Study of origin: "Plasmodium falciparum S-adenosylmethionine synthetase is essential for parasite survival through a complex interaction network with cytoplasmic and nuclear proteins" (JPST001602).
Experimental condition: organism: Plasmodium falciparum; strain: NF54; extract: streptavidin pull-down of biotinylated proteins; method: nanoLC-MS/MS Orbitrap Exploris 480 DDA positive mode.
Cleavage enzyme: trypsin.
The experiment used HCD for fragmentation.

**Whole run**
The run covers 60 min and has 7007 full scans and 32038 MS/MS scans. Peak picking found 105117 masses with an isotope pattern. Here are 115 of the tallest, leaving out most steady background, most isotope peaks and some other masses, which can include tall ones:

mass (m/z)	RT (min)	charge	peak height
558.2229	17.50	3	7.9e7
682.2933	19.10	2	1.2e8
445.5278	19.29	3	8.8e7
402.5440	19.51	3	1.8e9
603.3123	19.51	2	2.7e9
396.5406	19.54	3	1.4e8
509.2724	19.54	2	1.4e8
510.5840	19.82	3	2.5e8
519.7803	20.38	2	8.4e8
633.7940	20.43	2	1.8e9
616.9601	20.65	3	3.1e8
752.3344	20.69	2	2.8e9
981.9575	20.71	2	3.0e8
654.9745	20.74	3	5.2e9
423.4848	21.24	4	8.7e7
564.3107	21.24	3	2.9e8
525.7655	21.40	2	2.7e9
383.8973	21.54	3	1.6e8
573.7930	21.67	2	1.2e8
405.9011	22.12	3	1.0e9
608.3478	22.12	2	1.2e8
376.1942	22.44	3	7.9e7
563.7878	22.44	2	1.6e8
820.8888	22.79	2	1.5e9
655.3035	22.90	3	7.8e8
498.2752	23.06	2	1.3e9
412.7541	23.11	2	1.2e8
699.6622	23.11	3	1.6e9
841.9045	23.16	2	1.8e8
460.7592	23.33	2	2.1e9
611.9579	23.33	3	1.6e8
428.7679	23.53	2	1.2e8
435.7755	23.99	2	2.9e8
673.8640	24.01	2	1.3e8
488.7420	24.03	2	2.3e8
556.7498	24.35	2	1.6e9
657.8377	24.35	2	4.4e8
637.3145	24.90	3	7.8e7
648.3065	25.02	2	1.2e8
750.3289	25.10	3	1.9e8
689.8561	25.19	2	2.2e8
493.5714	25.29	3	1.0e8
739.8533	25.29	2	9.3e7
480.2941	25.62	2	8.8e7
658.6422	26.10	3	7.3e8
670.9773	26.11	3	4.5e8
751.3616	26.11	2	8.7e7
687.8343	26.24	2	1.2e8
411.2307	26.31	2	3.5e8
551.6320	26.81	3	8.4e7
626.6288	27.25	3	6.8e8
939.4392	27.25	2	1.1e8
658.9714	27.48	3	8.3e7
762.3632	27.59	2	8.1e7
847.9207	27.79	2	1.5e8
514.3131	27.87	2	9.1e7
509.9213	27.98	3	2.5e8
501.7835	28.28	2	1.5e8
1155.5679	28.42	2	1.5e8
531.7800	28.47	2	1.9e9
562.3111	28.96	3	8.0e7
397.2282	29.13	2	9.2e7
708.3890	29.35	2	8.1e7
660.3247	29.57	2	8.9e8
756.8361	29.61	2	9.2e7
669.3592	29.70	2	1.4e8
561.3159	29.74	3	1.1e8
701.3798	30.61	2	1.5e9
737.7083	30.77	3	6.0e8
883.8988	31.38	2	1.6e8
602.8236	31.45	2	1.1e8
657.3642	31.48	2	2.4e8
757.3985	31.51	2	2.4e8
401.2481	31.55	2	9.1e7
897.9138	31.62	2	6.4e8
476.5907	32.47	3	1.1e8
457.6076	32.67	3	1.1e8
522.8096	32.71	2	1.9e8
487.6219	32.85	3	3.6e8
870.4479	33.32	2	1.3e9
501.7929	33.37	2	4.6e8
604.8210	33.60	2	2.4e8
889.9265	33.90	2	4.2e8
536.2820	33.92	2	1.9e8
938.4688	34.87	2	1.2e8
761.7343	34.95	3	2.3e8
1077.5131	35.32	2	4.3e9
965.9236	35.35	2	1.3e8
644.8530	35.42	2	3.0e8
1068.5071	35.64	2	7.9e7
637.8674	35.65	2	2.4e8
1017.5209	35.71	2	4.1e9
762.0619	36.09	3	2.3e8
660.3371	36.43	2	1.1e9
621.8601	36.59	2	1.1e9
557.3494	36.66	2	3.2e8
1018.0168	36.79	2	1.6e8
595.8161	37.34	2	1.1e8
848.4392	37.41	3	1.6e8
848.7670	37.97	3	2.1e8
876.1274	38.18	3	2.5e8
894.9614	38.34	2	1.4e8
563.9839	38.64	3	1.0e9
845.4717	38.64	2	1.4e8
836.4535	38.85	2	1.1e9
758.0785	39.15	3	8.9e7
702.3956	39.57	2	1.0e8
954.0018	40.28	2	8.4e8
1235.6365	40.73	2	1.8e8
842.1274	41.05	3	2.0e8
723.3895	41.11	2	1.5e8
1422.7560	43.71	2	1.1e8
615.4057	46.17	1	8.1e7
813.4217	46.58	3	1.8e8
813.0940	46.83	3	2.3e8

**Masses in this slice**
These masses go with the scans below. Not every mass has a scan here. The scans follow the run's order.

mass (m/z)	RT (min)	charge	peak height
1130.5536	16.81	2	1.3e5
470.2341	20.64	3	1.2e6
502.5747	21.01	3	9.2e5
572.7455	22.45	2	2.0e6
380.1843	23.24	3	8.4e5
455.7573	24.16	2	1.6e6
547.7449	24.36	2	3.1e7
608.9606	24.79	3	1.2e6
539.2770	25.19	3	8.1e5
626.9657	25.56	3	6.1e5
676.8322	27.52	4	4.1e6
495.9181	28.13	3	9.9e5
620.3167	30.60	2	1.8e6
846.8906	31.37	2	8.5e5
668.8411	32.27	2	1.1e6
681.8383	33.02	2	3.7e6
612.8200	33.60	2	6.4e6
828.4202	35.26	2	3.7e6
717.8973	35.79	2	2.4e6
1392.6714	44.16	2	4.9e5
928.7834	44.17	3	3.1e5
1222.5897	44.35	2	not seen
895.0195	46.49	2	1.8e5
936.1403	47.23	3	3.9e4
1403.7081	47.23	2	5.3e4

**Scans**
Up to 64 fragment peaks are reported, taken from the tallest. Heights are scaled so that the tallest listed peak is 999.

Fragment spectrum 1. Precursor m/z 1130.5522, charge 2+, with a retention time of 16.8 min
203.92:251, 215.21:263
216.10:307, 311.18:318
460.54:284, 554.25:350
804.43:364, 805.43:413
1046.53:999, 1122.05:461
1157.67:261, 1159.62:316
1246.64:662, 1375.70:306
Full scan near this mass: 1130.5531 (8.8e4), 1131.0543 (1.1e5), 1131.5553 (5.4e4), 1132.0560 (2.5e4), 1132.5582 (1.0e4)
Proposed sequence: QSINQSNNQSINQTNNQSIK (90%)
Fragment annotation:
* 216.10 = b2
* 311.18 = b3-H2O
* 804.43 = y7
* 1046.53 = y9
* 1122.05 = precursor-NH3++
* 1159.62 = y10
* 1246.64 = y11

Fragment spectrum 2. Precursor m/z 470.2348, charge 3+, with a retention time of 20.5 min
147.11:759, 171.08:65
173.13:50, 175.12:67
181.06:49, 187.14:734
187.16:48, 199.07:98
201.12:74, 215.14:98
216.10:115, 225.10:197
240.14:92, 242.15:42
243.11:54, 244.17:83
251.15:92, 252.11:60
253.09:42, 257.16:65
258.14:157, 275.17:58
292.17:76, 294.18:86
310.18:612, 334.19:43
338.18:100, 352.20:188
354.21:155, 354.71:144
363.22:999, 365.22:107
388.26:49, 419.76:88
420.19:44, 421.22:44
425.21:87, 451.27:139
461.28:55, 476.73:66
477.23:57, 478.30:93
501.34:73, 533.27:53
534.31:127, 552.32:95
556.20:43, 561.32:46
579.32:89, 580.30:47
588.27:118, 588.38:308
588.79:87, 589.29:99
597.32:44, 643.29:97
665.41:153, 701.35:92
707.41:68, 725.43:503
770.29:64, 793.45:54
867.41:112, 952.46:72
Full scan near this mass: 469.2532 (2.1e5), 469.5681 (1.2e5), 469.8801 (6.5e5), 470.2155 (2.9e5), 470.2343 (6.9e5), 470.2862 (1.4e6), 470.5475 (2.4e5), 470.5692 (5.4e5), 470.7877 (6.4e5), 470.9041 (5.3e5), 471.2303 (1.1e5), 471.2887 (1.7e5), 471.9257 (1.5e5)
Proposed sequence: TNQINHIYDYK (99%)
Fragment annotation:
* 147.11 = y1
* 199.07 = b2-NH3
* 216.10 = b2
* 292.17 = y2-H2O
* 310.18 = y2
* 425.21 = y3
* 476.73 = y7++
* 533.27 = y8++
* 588.27 = y4
* 588.79 = y9-NH3++
* 701.35 = y5
* 952.46 = y7
Apparently also in the isolation window: TLHSLLQK (2+, m/z 470.29): b2 215.14, y2 275.17, b3 352.20, y3 388.26, y4 501.34, b5 552.32, y5 588.38, b6 665.41, y6 725.43

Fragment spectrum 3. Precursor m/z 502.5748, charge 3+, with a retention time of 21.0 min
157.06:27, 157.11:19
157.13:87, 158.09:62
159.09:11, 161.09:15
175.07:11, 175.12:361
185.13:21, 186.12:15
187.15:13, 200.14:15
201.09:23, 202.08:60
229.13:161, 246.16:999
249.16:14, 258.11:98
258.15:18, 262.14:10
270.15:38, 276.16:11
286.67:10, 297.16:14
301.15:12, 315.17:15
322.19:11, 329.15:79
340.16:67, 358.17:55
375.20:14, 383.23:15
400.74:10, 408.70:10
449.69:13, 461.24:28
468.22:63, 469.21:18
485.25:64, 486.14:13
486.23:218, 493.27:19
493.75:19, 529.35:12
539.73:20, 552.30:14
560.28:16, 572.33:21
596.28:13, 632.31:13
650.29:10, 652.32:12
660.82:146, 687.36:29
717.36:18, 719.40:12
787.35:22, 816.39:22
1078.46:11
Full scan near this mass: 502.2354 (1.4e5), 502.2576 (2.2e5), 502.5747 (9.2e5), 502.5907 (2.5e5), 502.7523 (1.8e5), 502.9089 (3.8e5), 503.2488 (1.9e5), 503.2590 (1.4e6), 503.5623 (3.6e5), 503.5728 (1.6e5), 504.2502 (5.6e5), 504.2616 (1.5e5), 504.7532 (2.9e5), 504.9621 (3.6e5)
Proposed sequence: SNLLYQHMNEEK (90%)
Fragment annotation:
* 202.08 = b2
* 258.15 = y2-H2O
* 276.16 = y2
* 297.16 = b3-H2O
* 315.17 = b3
* 449.69 = y7-NH3++
* 539.73 = y8++
* 596.28 = y9++
* 650.29 = y5
* 787.35 = y6
* 1078.46 = y8

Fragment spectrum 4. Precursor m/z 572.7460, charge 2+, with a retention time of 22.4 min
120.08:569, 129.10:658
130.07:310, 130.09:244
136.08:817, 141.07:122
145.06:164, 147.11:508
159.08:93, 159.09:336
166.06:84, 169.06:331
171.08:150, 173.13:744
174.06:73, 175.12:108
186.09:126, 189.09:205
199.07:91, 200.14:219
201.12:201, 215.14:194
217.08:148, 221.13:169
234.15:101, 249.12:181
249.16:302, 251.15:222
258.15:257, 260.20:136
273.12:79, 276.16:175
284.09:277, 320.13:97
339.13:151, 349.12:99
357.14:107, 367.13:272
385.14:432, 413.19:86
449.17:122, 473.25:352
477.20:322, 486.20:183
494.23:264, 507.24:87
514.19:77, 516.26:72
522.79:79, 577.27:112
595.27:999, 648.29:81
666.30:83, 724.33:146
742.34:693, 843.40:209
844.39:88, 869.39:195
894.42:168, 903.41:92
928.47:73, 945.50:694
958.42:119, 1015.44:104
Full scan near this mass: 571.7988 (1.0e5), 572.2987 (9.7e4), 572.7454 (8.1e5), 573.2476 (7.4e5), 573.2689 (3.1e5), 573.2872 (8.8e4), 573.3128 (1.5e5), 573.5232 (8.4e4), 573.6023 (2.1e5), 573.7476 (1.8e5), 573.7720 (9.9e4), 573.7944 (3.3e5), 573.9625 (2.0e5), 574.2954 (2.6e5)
Proposed sequence: EGDTFTW[Dioxidation]EK (90%)
Fragment annotation:
* 120.08 = imm(F)
* 129.10 = y1-H2O
* 130.09 = y1-NH3
* 147.11 = y1
* 159.08 = a2
* 159.09 = imm(W)
* 169.06 = b2-H2O
* 189.09 = internal DT-CO
* 199.07 = internal DT-H2O
* 217.08 = internal DT
* 221.13 = internal TF-CO
* 249.12 = internal TF
* 258.15 = y2-H2O
* 276.16 = y2
* 284.09 = b3-H2O
* 320.13 = internal TW[Dioxidation]
* 385.14 = b4-H2O
* 413.19 = y6-H2O++
* 449.17 = internal TW[Dioxidation]E
* 477.20 = y3-NH3
* 494.23 = y3
* 577.27 = y4-H2O
* 595.27 = y4
* 724.33 = y5-H2O
* 742.34 = y5
* 843.40 = y6
* 958.42 = y7
* 1015.44 = y8

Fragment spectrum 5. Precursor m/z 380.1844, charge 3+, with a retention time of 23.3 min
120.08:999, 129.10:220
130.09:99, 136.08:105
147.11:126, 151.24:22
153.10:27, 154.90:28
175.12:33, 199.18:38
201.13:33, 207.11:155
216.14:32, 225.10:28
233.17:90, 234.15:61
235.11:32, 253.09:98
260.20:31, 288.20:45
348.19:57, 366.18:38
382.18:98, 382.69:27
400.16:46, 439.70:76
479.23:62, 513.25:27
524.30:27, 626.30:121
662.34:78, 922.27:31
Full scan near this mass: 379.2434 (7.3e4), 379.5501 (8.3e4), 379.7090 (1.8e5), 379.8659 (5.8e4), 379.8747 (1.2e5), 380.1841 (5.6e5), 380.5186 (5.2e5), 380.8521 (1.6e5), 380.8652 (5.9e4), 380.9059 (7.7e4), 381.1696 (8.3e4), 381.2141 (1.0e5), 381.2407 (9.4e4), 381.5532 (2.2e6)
Proposed sequence: FIDHFMNSK (99%)
Fragment annotation:
* 120.08 = imm(F)
* 129.10 = y1-H2O
* 130.09 = y1-NH3
* 147.11 = y1
* 216.14 = y2-H2O
* 225.10 = internal DH-CO
* 233.17 = a2
* 234.15 = y2
* 253.09 = internal DH
* 348.19 = y3
* 366.18 = internal IDH
* 382.18 = y6++
* 400.16 = internal DHF
* 439.70 = y7++
* 479.23 = y4
* 626.30 = y5

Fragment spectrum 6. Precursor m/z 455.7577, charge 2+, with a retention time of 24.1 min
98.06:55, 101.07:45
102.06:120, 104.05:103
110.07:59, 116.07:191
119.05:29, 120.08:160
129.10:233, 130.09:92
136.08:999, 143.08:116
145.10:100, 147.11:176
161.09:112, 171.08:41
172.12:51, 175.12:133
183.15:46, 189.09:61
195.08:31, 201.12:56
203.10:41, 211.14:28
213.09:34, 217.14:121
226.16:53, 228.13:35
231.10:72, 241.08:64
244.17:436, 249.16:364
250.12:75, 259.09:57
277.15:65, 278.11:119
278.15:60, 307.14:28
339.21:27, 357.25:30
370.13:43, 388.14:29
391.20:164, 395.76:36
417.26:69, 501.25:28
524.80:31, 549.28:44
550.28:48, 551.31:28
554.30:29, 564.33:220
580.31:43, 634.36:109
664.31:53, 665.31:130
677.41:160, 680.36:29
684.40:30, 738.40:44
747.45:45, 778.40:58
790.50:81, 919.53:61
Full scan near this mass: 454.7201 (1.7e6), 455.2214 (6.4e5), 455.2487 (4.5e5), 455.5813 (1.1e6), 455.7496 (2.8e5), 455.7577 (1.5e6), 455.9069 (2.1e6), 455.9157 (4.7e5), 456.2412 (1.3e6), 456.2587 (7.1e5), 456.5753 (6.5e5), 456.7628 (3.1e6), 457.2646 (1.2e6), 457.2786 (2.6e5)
Proposed sequence: YINYIPK (99%)
Fragment annotation:
* 129.10 = y1-H2O
* 130.09 = y1-NH3
* 136.08 = imm(Y)
* 147.11 = y1
* 226.16 = y2-H2O
* 244.17 = y2
* 249.16 = a2
* 277.15 = b2
* 357.25 = y3
* 391.20 = b3
* 634.36 = y5
* 747.45 = y6

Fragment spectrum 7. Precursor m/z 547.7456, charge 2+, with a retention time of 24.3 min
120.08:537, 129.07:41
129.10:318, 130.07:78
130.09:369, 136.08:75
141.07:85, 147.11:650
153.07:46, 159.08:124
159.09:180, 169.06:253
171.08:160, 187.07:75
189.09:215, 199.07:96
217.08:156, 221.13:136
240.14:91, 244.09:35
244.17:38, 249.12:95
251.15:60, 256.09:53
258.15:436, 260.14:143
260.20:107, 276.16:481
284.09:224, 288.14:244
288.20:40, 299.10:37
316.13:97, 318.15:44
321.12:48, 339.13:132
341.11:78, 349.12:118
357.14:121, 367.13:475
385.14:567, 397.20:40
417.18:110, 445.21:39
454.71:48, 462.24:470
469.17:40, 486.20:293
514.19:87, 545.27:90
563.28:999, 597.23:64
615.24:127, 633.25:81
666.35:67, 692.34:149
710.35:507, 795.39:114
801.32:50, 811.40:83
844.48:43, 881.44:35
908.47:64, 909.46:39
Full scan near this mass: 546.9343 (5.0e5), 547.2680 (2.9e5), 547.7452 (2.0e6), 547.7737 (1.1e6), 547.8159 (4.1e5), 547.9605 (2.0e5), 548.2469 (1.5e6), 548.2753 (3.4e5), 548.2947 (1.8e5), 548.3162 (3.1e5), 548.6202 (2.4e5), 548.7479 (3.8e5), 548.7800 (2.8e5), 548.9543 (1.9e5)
Proposed sequence: EGD[Dehydrated]TFTWEK (85%)
Fragment annotation:
* 120.08 = imm(F)
* 129.10 = y1-H2O
* 130.09 = y1-NH3
* 147.11 = y1
* 159.08 = a2
* 159.09 = imm(W)
* 169.06 = b2-H2O
* 171.08 = internal D[Dehydrated]T-CO
* 187.07 = b2
* 199.07 = internal D[Dehydrated]T
* 221.13 = internal TF-CO
* 249.12 = internal TF
* 256.09 = a3
* 258.15 = y2-H2O
* 260.14 = internal TW-CO
* 276.16 = y2
* 284.09 = b3
* 288.14 = internal TW
* 316.13 = internal WE
* 357.14 = a4
* 367.13 = b4-H2O
* 385.14 = b4
* 397.20 = y6-H2O++
* 445.21 = y3-NH3
* 454.71 = y7++
* 462.24 = y3
* 514.19 = b5-H2O
* 545.27 = y4-H2O
* 563.28 = y4
* 615.24 = b6-H2O
* 633.25 = b6
* 692.34 = y5-H2O
* 710.35 = y5
* 801.32 = b7-H2O
* 811.40 = y6

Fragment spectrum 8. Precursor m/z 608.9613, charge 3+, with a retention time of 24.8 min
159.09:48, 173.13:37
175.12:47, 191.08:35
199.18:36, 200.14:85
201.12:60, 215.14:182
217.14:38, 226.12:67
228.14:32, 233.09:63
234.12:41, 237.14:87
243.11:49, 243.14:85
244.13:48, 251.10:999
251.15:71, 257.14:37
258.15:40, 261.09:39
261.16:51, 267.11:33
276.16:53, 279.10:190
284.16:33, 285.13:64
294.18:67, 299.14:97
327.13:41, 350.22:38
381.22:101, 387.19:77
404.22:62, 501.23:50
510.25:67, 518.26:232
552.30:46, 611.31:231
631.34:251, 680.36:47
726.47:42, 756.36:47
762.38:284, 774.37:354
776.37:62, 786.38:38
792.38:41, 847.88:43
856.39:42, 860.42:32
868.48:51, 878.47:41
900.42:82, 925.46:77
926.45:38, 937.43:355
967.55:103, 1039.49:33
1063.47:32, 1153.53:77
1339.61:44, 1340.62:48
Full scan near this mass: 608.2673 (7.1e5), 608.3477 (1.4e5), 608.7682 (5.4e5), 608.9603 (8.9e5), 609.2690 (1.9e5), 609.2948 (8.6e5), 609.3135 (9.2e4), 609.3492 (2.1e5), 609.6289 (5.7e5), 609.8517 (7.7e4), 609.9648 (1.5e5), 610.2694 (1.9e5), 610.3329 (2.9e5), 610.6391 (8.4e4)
Proposed sequence: IEDKWNNYMINQEK (99%)
Fragment annotation:
* 159.09 = imm(W)
* 215.14 = a2
* 243.14 = b2
* 258.15 = y2-H2O
* 276.16 = y2
* 387.19 = y3-NH3
* 404.22 = y3
* 501.23 = y4-NH3
* 518.26 = y4
* 631.34 = y5
* 762.38 = y6
* 786.38 = b6
* 847.88 = y13-NH3++
* 856.39 = y13++
* 900.42 = b7
* 1039.49 = y8
* 1153.53 = y9
* 1339.61 = y10
* 1340.62 = y10 iso1

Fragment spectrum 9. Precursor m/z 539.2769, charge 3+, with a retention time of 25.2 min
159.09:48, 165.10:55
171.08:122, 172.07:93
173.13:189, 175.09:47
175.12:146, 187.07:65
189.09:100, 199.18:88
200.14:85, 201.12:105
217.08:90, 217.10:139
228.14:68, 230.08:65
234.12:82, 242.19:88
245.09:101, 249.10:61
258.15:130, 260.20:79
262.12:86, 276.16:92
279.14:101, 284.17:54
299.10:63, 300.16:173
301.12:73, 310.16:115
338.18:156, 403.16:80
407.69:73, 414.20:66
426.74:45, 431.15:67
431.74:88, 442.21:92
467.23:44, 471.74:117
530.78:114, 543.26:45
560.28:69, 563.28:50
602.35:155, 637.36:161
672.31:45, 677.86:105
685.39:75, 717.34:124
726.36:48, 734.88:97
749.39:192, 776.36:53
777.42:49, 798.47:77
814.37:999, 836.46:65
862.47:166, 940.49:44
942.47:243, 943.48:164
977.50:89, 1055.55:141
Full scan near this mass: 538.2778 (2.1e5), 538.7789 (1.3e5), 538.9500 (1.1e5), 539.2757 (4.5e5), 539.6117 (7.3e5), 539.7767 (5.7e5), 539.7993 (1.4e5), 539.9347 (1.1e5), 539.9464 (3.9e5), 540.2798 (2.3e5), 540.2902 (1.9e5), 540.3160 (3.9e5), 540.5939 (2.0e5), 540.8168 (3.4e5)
Proposed sequence: FNGEIIKPSYEYR (99%)
Fragment annotation:
* 175.12 = y1
* 234.12 = a2
* 245.09 = b2-NH3
* 262.12 = b2
* 300.16 = internal GEI
* 301.12 = internal NGE
* 338.18 = y2
* 407.69 = y6++
* 414.20 = internal NGEI
* 431.15 = b4-NH3
* 467.23 = y3
* 471.74 = y7++
* 543.26 = b5-H2O
* 677.86 = y11++
* 726.36 = y12-NH3++
* 734.88 = y12++
* 814.37 = y6
* 942.47 = y7
* 1055.55 = y8
Apparently also in the isolation window: TDLM[Oxidation]ENVIK (2+, m/z 539.78): y2 260.20, y5 602.35, y6 749.39, y7 862.47, y8 977.50

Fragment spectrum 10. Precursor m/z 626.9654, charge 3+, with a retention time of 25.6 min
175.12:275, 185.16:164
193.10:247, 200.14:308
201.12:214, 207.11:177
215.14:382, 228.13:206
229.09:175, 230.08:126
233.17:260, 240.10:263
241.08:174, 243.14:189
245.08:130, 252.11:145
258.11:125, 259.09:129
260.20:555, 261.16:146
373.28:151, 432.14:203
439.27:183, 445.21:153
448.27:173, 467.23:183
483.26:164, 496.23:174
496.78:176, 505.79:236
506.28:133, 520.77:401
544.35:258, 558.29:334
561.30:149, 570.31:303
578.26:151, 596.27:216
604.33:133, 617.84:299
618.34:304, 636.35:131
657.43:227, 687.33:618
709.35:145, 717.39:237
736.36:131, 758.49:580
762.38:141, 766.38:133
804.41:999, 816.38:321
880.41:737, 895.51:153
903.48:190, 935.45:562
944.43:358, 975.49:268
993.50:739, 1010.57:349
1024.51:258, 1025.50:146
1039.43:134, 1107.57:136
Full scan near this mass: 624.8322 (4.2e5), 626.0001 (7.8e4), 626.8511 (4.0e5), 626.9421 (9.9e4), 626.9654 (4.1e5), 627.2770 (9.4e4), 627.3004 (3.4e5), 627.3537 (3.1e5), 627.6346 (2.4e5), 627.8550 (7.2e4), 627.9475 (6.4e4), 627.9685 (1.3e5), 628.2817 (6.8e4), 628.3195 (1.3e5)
Proposed sequence: KNDSLEEQMSNDDIIK (99%)
Fragment annotation:
* 260.20 = y2
* 373.28 = y3
* 432.14 = internal SNDD
* 445.21 = b4
* 558.29 = b5
* 687.33 = b6
* 717.39 = y6
* 804.41 = y7
* 816.38 = b7
* 935.45 = y8
* 944.43 = b8
Apparently also in the isolation window: LEDHTIGNLIK (2+, m/z 626.85): b2 243.14, y5 544.35, b5 596.27, y6 657.43, b6 709.35, b7 766.38, b8 880.41, b9 993.50, y9 1010.57

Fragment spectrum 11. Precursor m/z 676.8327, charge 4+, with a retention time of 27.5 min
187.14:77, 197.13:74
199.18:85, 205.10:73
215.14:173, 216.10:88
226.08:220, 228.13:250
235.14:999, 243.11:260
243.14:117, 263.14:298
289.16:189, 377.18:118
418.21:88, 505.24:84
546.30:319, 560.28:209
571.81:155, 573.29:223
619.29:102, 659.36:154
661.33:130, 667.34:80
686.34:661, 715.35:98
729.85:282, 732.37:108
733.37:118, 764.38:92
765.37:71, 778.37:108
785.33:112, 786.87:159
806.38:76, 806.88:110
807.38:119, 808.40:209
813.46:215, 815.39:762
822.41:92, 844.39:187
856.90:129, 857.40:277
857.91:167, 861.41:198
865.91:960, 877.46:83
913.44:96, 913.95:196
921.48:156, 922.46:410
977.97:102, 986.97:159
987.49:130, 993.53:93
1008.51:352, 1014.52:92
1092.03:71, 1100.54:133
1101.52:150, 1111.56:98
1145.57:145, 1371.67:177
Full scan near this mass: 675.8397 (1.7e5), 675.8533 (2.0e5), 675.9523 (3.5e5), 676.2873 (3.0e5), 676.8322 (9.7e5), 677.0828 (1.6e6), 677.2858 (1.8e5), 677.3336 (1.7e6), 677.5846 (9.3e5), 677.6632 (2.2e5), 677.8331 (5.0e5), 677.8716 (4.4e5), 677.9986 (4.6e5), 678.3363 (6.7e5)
Proposed sequence: YVNQGGLELTGNSPEHSLFDKENR (99%)
Fragment annotation:
* 187.14 = internal LT-CO
* 197.13 = internal LT-H2O
* 215.14 = internal LT
* 228.13 = internal GGL
* 235.14 = a2
* 243.11 = internal NQ
* 243.14 = internal LE
* 263.14 = b2
* 289.16 = y2
* 377.18 = b3
* 418.21 = y3
* 505.24 = b4
* 546.30 = y4
* 573.29 = y9++
* 619.29 = b6
* 661.33 = y5
* 686.34 = y11++
* 715.35 = b7-NH3
* 729.85 = y12++
* 732.37 = b7
* 778.37 = y13-NH3++
* 786.87 = y13++
* 806.38 = y14-H2O++
* 806.88 = y14-NH3++
* 807.38 = y14-NH3++ iso1
* 808.40 = y6
* 815.39 = y14++
* 844.39 = b8-NH3
* 856.90 = y15-H2O++
* 857.40 = y15-NH3++
* 861.41 = b8
* 865.91 = y15++
* 913.44 = y16-H2O++
* 913.95 = y16-NH3++
* 921.48 = y7
* 922.46 = y16++
* 977.97 = y17-H2O++
* 986.97 = y17++
* 1008.51 = y8
* 1092.03 = y20-NH3++
* 1100.54 = y20++
* 1145.57 = y9
* 1371.67 = y11

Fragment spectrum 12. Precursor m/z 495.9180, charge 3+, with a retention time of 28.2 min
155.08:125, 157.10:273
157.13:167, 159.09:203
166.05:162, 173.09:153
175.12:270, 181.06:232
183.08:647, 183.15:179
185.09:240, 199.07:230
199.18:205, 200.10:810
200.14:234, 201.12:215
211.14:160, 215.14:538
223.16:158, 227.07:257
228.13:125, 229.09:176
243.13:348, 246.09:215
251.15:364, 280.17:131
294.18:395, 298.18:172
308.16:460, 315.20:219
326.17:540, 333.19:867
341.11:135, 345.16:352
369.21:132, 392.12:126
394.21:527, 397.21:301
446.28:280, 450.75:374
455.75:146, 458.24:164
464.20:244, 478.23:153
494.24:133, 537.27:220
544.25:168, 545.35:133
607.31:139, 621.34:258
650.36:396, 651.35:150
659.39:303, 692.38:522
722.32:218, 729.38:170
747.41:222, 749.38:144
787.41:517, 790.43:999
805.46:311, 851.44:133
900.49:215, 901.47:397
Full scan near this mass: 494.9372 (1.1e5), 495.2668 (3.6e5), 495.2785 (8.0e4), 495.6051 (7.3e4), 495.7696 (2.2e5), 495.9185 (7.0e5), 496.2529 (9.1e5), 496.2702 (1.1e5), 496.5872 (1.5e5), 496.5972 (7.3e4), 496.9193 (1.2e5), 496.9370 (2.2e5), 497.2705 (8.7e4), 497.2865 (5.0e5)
Proposed sequence: EDNNIIHLNEFK (99%)
Fragment annotation:
* 227.07 = b2-H2O
* 294.18 = y2
* 341.11 = b3-H2O
* 394.21 = y6++
* 450.75 = y7++
* 537.27 = y4
* 621.34 = y10++
* 650.36 = y5
* 787.41 = y6
* 900.49 = y7

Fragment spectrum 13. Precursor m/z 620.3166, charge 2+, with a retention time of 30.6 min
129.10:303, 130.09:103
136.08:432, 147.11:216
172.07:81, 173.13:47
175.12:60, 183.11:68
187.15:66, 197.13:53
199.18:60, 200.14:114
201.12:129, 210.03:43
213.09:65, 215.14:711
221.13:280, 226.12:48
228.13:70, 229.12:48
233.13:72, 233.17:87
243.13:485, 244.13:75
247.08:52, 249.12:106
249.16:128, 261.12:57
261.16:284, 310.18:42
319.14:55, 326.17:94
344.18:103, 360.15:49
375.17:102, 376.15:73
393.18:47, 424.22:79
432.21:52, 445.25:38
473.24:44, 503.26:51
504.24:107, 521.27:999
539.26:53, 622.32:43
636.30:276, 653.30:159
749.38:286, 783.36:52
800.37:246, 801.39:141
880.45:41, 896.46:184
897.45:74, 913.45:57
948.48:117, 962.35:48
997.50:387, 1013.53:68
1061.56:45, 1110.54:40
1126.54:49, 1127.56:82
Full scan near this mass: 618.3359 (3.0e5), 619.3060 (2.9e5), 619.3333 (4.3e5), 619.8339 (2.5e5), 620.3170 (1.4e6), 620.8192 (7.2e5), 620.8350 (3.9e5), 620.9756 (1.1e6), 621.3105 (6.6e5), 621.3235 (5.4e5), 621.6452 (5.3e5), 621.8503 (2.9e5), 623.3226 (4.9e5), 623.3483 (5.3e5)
Proposed sequence: LETFLDPYNK (99%)
Fragment annotation:
* 129.10 = y1-H2O
* 130.09 = y1-NH3
* 136.08 = imm(Y)
* 147.11 = y1
* 201.12 = internal LD-CO
* 213.09 = internal DP
* 215.14 = a2
* 221.13 = internal TF-CO
* 229.12 = internal LD
* 233.13 = internal PY-CO
* 243.13 = b2
* 249.12 = internal TF
* 261.12 = internal PY
* 261.16 = y2
* 326.17 = b3-H2O
* 344.18 = b3
* 375.17 = internal PYN
* 376.15 = internal DPY
* 424.22 = y3
* 473.24 = b4-H2O
* 503.26 = y4-H2O
* 504.24 = y4-NH3
* 521.27 = y4
* 636.30 = y5
* 749.38 = y6
* 896.46 = y7
* 997.50 = y8
* 1126.54 = y9

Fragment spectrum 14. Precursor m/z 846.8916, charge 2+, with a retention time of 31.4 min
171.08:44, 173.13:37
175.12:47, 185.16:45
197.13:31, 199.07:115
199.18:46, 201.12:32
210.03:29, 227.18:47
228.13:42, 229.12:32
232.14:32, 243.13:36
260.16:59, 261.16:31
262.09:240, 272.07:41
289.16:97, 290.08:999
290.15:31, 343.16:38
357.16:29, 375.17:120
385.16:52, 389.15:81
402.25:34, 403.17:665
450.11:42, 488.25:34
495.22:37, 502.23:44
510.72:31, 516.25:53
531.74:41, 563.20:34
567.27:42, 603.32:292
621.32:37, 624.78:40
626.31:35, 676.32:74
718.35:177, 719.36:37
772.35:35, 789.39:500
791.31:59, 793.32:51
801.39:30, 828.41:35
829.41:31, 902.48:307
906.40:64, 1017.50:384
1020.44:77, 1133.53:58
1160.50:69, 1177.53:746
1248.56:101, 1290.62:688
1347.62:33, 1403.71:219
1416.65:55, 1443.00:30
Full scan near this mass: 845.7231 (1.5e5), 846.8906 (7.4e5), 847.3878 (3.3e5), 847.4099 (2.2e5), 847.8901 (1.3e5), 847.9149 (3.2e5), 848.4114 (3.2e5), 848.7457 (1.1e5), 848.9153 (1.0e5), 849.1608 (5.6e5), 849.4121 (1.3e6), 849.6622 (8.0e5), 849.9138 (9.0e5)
Proposed sequence: C[Carbamidomethyl]EILC[Carbamidomethyl]DIADSNLGGR (99%)
Fragment annotation:
* 175.12 = y1
* 199.18 = internal IL-CO
* 201.12 = internal DI-CO
* 227.18 = internal IL
* 228.13 = internal NL
* 229.12 = internal DI
* 232.14 = y2
* 243.13 = internal EI
* 262.09 = a2
* 272.07 = b2-H2O
* 289.16 = y3
* 290.08 = b2
* 375.17 = a3
* 385.16 = b3-H2O
* 389.15 = internal LC[Carbamidomethyl]D
* 402.25 = y4
* 403.17 = b3
* 488.25 = a4
* 516.25 = b4
* 603.32 = y6
* 718.35 = y7
* 789.39 = y8
* 791.31 = b6
* 902.48 = y9
* 1017.50 = y10
* 1160.50 = y11-NH3
* 1177.53 = y11
* 1290.62 = y12
* 1403.71 = y13

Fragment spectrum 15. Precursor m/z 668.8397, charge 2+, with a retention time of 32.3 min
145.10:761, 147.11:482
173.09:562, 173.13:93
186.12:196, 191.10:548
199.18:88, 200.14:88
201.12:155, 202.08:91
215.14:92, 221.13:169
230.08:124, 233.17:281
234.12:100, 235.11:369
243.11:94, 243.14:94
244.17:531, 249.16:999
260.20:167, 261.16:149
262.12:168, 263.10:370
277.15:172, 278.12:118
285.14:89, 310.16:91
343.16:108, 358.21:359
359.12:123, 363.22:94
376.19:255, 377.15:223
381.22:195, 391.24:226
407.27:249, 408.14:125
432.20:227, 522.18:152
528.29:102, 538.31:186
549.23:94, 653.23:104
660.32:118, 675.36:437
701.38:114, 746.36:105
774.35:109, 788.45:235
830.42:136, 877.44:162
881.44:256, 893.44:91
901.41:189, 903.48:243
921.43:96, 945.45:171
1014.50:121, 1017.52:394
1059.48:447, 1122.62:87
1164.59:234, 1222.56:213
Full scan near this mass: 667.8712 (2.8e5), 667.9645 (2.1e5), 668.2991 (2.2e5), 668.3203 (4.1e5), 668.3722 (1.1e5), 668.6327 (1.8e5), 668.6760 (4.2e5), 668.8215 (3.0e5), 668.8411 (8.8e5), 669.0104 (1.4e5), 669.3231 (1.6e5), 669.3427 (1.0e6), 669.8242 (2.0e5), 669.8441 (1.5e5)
Proposed sequence: TAFNDIFFHPK (99%)
Fragment annotation:
* 145.10 = a2
* 147.11 = y1
* 173.09 = b2
* 244.17 = y2
* 343.16 = internal NDI
* 363.22 = y3-H2O
* 376.19 = internal DIF
* 377.15 = internal FND
* 381.22 = y3
* 432.20 = internal FFH
* 528.29 = y4
* 549.23 = b5
* 675.36 = y5
* 788.45 = y6
* 903.48 = y7
* 1017.52 = y8
* 1164.59 = y9
Apparently also in the isolation window: LYNDEYMFLK (2+, m/z 668.32): y2 260.20, b2 277.15, y3 407.27, y4 538.31, y6 830.42, y7 945.45, y8 1059.48

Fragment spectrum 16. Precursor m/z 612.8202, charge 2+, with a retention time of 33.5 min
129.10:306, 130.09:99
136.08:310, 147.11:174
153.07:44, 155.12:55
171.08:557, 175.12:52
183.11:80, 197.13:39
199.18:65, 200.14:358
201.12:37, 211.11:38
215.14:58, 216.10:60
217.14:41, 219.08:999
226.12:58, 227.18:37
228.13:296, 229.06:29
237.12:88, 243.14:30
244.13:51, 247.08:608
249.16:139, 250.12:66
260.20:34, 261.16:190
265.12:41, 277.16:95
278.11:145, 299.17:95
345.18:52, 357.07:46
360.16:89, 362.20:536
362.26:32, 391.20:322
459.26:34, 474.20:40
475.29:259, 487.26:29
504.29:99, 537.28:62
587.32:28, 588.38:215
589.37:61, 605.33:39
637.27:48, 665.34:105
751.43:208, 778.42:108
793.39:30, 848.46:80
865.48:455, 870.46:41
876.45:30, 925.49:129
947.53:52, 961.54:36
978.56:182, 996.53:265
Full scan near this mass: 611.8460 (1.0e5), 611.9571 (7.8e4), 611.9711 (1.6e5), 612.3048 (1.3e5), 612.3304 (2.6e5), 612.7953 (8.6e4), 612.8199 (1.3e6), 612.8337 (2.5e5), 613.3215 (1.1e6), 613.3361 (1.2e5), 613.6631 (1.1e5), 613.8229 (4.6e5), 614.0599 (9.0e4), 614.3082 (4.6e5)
Proposed sequence: DMINYLITNK (99%)
Fragment annotation:
* 129.10 = y1-H2O
* 130.09 = y1-NH3
* 136.08 = imm(Y)
* 147.11 = y1
* 197.13 = internal IT-H2O
* 199.18 = internal LI-CO
* 200.14 = internal IN-CO
* 215.14 = internal IT
* 216.10 = internal TN
* 219.08 = a2
* 227.18 = internal LI
* 228.13 = internal IN
* 229.06 = b2-H2O
* 244.13 = y2-NH3
* 247.08 = b2
* 249.16 = internal YL-CO
* 250.12 = internal NY-CO
* 261.16 = y2
* 277.16 = internal YL
* 278.11 = internal NY
* 345.18 = y3-NH3
* 360.16 = b3
* 362.20 = y3
* 391.20 = internal INY
* 474.20 = b4
* 475.29 = y4
* 588.38 = y5
* 637.27 = b5
* 751.43 = y6
* 848.46 = y7-NH3
* 865.48 = y7
* 961.54 = y8-NH3
* 978.56 = y8

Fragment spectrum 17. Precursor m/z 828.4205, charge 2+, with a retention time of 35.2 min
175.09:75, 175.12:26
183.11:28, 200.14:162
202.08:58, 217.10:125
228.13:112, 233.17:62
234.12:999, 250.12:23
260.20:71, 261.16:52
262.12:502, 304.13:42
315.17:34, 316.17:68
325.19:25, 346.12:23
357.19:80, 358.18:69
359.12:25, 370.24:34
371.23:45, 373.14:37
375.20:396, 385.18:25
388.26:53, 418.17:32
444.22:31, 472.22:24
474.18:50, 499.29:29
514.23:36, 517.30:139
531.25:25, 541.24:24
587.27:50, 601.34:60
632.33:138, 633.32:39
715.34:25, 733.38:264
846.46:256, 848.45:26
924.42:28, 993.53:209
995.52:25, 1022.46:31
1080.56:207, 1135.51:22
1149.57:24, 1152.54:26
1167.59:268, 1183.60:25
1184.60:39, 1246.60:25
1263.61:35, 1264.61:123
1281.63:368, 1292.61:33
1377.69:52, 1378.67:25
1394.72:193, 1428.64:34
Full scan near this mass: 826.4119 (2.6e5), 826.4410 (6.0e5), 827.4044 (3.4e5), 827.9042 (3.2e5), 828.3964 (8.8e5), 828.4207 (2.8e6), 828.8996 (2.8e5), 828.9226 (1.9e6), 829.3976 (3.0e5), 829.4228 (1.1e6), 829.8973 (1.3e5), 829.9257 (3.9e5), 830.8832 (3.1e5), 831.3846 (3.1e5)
Proposed sequence: NFLNSSFLTDEQIK (99%)
Fragment annotation:
* 200.14 = internal LN-CO
* 202.08 = internal NS
* 228.13 = internal LN
* 233.17 = internal FL-CO
* 234.12 = a2
* 260.20 = y2
* 261.16 = internal FL
* 262.12 = b2
* 315.17 = internal LNS
* 346.12 = internal TDE
* 357.19 = b3-H2O
* 358.18 = b3-NH3
* 370.24 = y3-H2O
* 371.23 = y3-NH3
* 373.14 = internal DEQ
* 375.20 = b3
* 388.26 = y3
* 472.22 = b4-NH3
* 474.18 = internal TDEQ
* 499.29 = y4-H2O
* 517.30 = y4
* 632.33 = y5
* 733.38 = y6
* 846.46 = y7
* 993.53 = y8
* 1080.56 = y9
* 1149.57 = y10-H2O
* 1167.59 = y10
* 1263.61 = y11-H2O
* 1264.61 = y11-NH3
* 1281.63 = y11
* 1377.69 = y12-NH3
* 1394.72 = y12

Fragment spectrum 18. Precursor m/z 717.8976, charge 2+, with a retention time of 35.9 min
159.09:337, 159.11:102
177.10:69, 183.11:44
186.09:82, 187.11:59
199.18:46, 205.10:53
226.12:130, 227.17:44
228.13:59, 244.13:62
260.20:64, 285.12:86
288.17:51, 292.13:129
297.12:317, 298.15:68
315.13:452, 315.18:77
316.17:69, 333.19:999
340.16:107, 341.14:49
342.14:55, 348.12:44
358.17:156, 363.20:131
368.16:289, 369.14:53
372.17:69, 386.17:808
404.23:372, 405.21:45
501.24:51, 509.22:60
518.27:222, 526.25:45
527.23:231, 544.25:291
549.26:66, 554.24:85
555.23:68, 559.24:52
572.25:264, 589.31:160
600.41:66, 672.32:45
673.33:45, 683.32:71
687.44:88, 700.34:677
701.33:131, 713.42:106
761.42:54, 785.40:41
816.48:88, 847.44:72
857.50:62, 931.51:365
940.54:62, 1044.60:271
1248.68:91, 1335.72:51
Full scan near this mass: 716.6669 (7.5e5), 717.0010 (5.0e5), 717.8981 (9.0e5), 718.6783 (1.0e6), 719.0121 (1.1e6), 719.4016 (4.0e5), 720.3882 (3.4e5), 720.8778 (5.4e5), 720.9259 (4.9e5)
Proposed sequence: VSGFLDESGGLLIK (99%)
Fragment annotation:
* 159.11 = a2
* 187.11 = b2
* 226.12 = b3-H2O
* 244.13 = b3
* 260.20 = y2
* 600.41 = y6
* 687.44 = y7
* 816.48 = y8
* 931.51 = y9
* 1044.60 = y10
* 1248.68 = y12
* 1335.72 = y13

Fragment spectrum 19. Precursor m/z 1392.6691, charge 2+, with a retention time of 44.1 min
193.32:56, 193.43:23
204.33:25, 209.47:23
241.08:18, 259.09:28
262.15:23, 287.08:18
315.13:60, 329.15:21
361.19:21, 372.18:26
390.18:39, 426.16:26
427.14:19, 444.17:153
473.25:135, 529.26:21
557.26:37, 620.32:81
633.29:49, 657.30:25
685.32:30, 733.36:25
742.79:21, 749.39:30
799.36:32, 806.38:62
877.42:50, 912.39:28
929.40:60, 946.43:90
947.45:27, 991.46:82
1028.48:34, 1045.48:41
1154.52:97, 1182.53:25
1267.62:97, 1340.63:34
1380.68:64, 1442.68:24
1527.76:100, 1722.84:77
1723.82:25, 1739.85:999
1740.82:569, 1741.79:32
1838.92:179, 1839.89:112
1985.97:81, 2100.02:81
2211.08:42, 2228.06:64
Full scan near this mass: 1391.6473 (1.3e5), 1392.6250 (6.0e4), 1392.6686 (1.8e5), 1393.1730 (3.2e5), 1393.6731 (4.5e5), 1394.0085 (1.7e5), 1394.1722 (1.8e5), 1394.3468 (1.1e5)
Proposed sequence: NAEEIQNFVPDFIIYNAGEFPSNR (99%)
Fragment annotation:
* 241.08 = internal EE-H2O
* 259.09 = internal EE
* 315.13 = b3
* 372.18 = internal EEI
* 390.18 = internal QNF
* 426.16 = b4-H2O
* 427.14 = b4-NH3
* 444.17 = b4
* 473.25 = y4
* 557.26 = b5
* 620.32 = y5
* 685.32 = b6
* 749.39 = internal PDFIIY
* 799.36 = b7
* 806.38 = y7
* 877.42 = y8
* 929.40 = b8-NH3
* 946.43 = b8
* 991.46 = y9
* 1028.48 = b9-NH3
* 1045.48 = b9
* 1154.52 = y10
* 1267.62 = y11
* 1380.68 = y12
* 1527.76 = y13
* 1722.84 = y15-NH3
* 1739.85 = y15
* 1838.92 = y16
* 1985.97 = y17
* 2100.02 = y18
* 2211.08 = y19-NH3
* 2228.06 = y19

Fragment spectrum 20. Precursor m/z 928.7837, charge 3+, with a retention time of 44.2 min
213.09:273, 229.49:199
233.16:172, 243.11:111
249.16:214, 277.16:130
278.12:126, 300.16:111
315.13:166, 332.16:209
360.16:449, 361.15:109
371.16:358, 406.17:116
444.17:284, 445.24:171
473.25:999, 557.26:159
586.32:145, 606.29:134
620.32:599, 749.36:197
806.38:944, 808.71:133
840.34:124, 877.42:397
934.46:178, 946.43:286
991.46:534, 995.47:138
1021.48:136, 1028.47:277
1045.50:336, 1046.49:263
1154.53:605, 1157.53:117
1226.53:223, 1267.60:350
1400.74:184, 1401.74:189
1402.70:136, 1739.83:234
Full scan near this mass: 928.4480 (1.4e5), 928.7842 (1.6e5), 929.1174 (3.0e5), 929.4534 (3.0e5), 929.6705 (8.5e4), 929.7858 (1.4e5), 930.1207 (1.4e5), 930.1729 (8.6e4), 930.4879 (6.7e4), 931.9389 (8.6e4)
Same neutral mass as scan 19, in a different charge state and at about the same time. The peaks in common include that scan's y4, y5, y7, y8, y9, y10, y11 and y15.
Proposed sequence: NAEEIQNFVPDFIIYNAGEFPSNR (99%)
Fragment annotation:
* 213.09 = internal PD
* 249.16 = internal IY-CO
* 277.16 = internal IY
* 278.12 = internal YN
* 315.13 = b3
* 332.16 = internal FPS
* 360.16 = internal PDF
* 406.17 = internal YNAG
* 444.17 = b4
* 473.25 = y4
* 557.26 = b5
* 586.32 = internal PDFII
* 620.32 = y5
* 749.36 = y6
* 806.38 = y7
* 877.42 = y8
* 946.43 = b8
* 991.46 = y9
* 1028.47 = b9-NH3
* 1045.50 = b9
* 1154.53 = y10
* 1267.60 = y11
* 1739.83 = y15

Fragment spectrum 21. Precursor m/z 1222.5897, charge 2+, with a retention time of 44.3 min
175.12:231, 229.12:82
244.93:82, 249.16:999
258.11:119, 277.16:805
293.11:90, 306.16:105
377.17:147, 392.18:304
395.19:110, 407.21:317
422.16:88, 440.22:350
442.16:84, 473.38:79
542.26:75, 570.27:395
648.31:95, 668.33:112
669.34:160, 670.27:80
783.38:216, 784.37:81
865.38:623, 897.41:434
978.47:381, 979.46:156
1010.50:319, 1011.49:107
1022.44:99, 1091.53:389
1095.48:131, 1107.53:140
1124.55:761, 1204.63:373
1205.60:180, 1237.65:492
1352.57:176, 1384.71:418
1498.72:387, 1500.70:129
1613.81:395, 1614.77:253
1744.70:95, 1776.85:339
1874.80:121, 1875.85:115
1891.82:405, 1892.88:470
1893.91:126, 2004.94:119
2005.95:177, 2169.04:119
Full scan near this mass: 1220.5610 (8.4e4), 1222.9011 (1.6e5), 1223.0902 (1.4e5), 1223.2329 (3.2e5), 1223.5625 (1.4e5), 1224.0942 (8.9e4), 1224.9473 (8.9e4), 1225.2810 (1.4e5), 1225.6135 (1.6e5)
Proposed sequence: YIYLDYDNFLNLNNVYTMR (99%)
Fragment annotation:
* 175.12 = y1
* 229.12 = internal LD
* 249.16 = a2
* 277.16 = b2
* 306.16 = y2
* 392.18 = internal YLD
* 407.21 = y3
* 440.22 = b3
* 570.27 = y4
* 668.33 = b5
* 669.34 = y5
* 783.38 = y6
* 897.41 = y7
* 1010.50 = y8
* 1107.53 = y9-NH3
* 1124.55 = y9
* 1237.65 = y10
* 1384.71 = y11
* 1776.85 = y14
* 2004.94 = y16
* 2005.95 = y16 iso1

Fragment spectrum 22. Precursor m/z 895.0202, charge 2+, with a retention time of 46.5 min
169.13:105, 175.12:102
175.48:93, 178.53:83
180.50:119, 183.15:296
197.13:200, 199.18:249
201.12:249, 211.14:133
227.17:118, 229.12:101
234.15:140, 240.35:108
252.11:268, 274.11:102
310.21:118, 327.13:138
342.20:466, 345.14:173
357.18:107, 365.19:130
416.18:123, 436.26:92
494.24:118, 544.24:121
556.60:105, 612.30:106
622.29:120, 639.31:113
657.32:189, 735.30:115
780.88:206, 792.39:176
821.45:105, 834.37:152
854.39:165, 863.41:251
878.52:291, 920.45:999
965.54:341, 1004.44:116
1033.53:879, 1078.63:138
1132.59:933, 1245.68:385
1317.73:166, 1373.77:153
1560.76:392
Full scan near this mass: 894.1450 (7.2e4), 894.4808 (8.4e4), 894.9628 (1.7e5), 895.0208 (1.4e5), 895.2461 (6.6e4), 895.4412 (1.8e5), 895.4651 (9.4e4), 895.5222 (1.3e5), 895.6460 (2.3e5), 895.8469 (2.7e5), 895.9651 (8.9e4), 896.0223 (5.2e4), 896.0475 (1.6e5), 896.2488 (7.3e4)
Proposed sequence: LIDIQQISPFVLFQK (90%)
Fragment annotation:
* 199.18 = a2
* 227.17 = b2
* 342.20 = b3
* 878.52 = y7
* 965.54 = y8
* 1078.63 = y9

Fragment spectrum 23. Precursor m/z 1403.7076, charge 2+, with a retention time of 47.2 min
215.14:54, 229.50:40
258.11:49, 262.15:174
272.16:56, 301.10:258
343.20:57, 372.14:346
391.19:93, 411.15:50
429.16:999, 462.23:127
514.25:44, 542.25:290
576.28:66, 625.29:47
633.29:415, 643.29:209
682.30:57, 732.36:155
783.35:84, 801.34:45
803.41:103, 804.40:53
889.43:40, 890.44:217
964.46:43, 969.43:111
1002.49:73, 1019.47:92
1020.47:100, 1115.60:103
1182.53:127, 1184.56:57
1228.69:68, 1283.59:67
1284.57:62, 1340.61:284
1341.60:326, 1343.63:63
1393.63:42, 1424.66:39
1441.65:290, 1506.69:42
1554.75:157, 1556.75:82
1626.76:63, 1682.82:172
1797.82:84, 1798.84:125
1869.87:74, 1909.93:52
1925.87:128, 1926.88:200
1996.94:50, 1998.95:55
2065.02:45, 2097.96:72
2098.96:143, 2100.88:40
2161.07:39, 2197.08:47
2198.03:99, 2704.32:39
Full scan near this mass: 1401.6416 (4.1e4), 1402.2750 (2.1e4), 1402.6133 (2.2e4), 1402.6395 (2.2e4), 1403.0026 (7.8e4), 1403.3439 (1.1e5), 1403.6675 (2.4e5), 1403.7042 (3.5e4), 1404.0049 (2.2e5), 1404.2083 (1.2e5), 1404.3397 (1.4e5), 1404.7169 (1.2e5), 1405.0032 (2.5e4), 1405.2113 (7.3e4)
Proposed sequence: ITGMMLEMDNSELLILLENEEQLK (90%)
Fragment annotation:
* 215.14 = b2
* 272.16 = b3
* 889.43 = y7
* 1115.60 = y9
* 1228.69 = y10
* 2161.07 = b19

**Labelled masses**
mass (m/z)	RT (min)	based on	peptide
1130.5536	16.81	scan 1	QSINQSNNQSINQTNNQSIK
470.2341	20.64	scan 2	TNQINHIYDYK
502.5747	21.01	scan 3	SNLLYQHMNEEK
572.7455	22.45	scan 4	EGDTFTW[Dioxidation]EK
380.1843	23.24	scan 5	FIDHFMNSK
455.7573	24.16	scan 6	YINYIPK
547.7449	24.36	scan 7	EGD[Dehydrated]TFTWEK
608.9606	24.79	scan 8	IEDKWNNYMINQEK
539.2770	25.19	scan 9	FNGEIIKPSYEYR
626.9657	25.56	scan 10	KNDSLEEQMSNDDIIK
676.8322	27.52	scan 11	YVNQGGLELTGNSPEHSLFDKENR
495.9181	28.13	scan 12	EDNNIIHLNEFK
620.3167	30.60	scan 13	LETFLDPYNK
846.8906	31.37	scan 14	C[Carbamidomethyl]EILC[Carbamidomethyl]DIADSNLGGR
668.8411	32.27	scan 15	TAFNDIFFHPK
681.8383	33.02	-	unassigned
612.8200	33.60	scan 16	DMINYLITNK
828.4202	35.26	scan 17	NFLNSSFLTDEQIK
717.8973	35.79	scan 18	VSGFLDESGGLLIK
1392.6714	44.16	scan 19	NAEEIQNFVPDFIIYNAGEFPSNR
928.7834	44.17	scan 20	NAEEIQNFVPDFIIYNAGEFPSNR
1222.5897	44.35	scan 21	YIYLDYDNFLNLNNVYTMR
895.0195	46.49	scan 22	LIDIQQISPFVLFQK
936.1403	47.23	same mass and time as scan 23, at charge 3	ITGMMLEMDNSELLILLENEEQLK
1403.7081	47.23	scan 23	ITGMMLEMDNSELLILLENEEQLK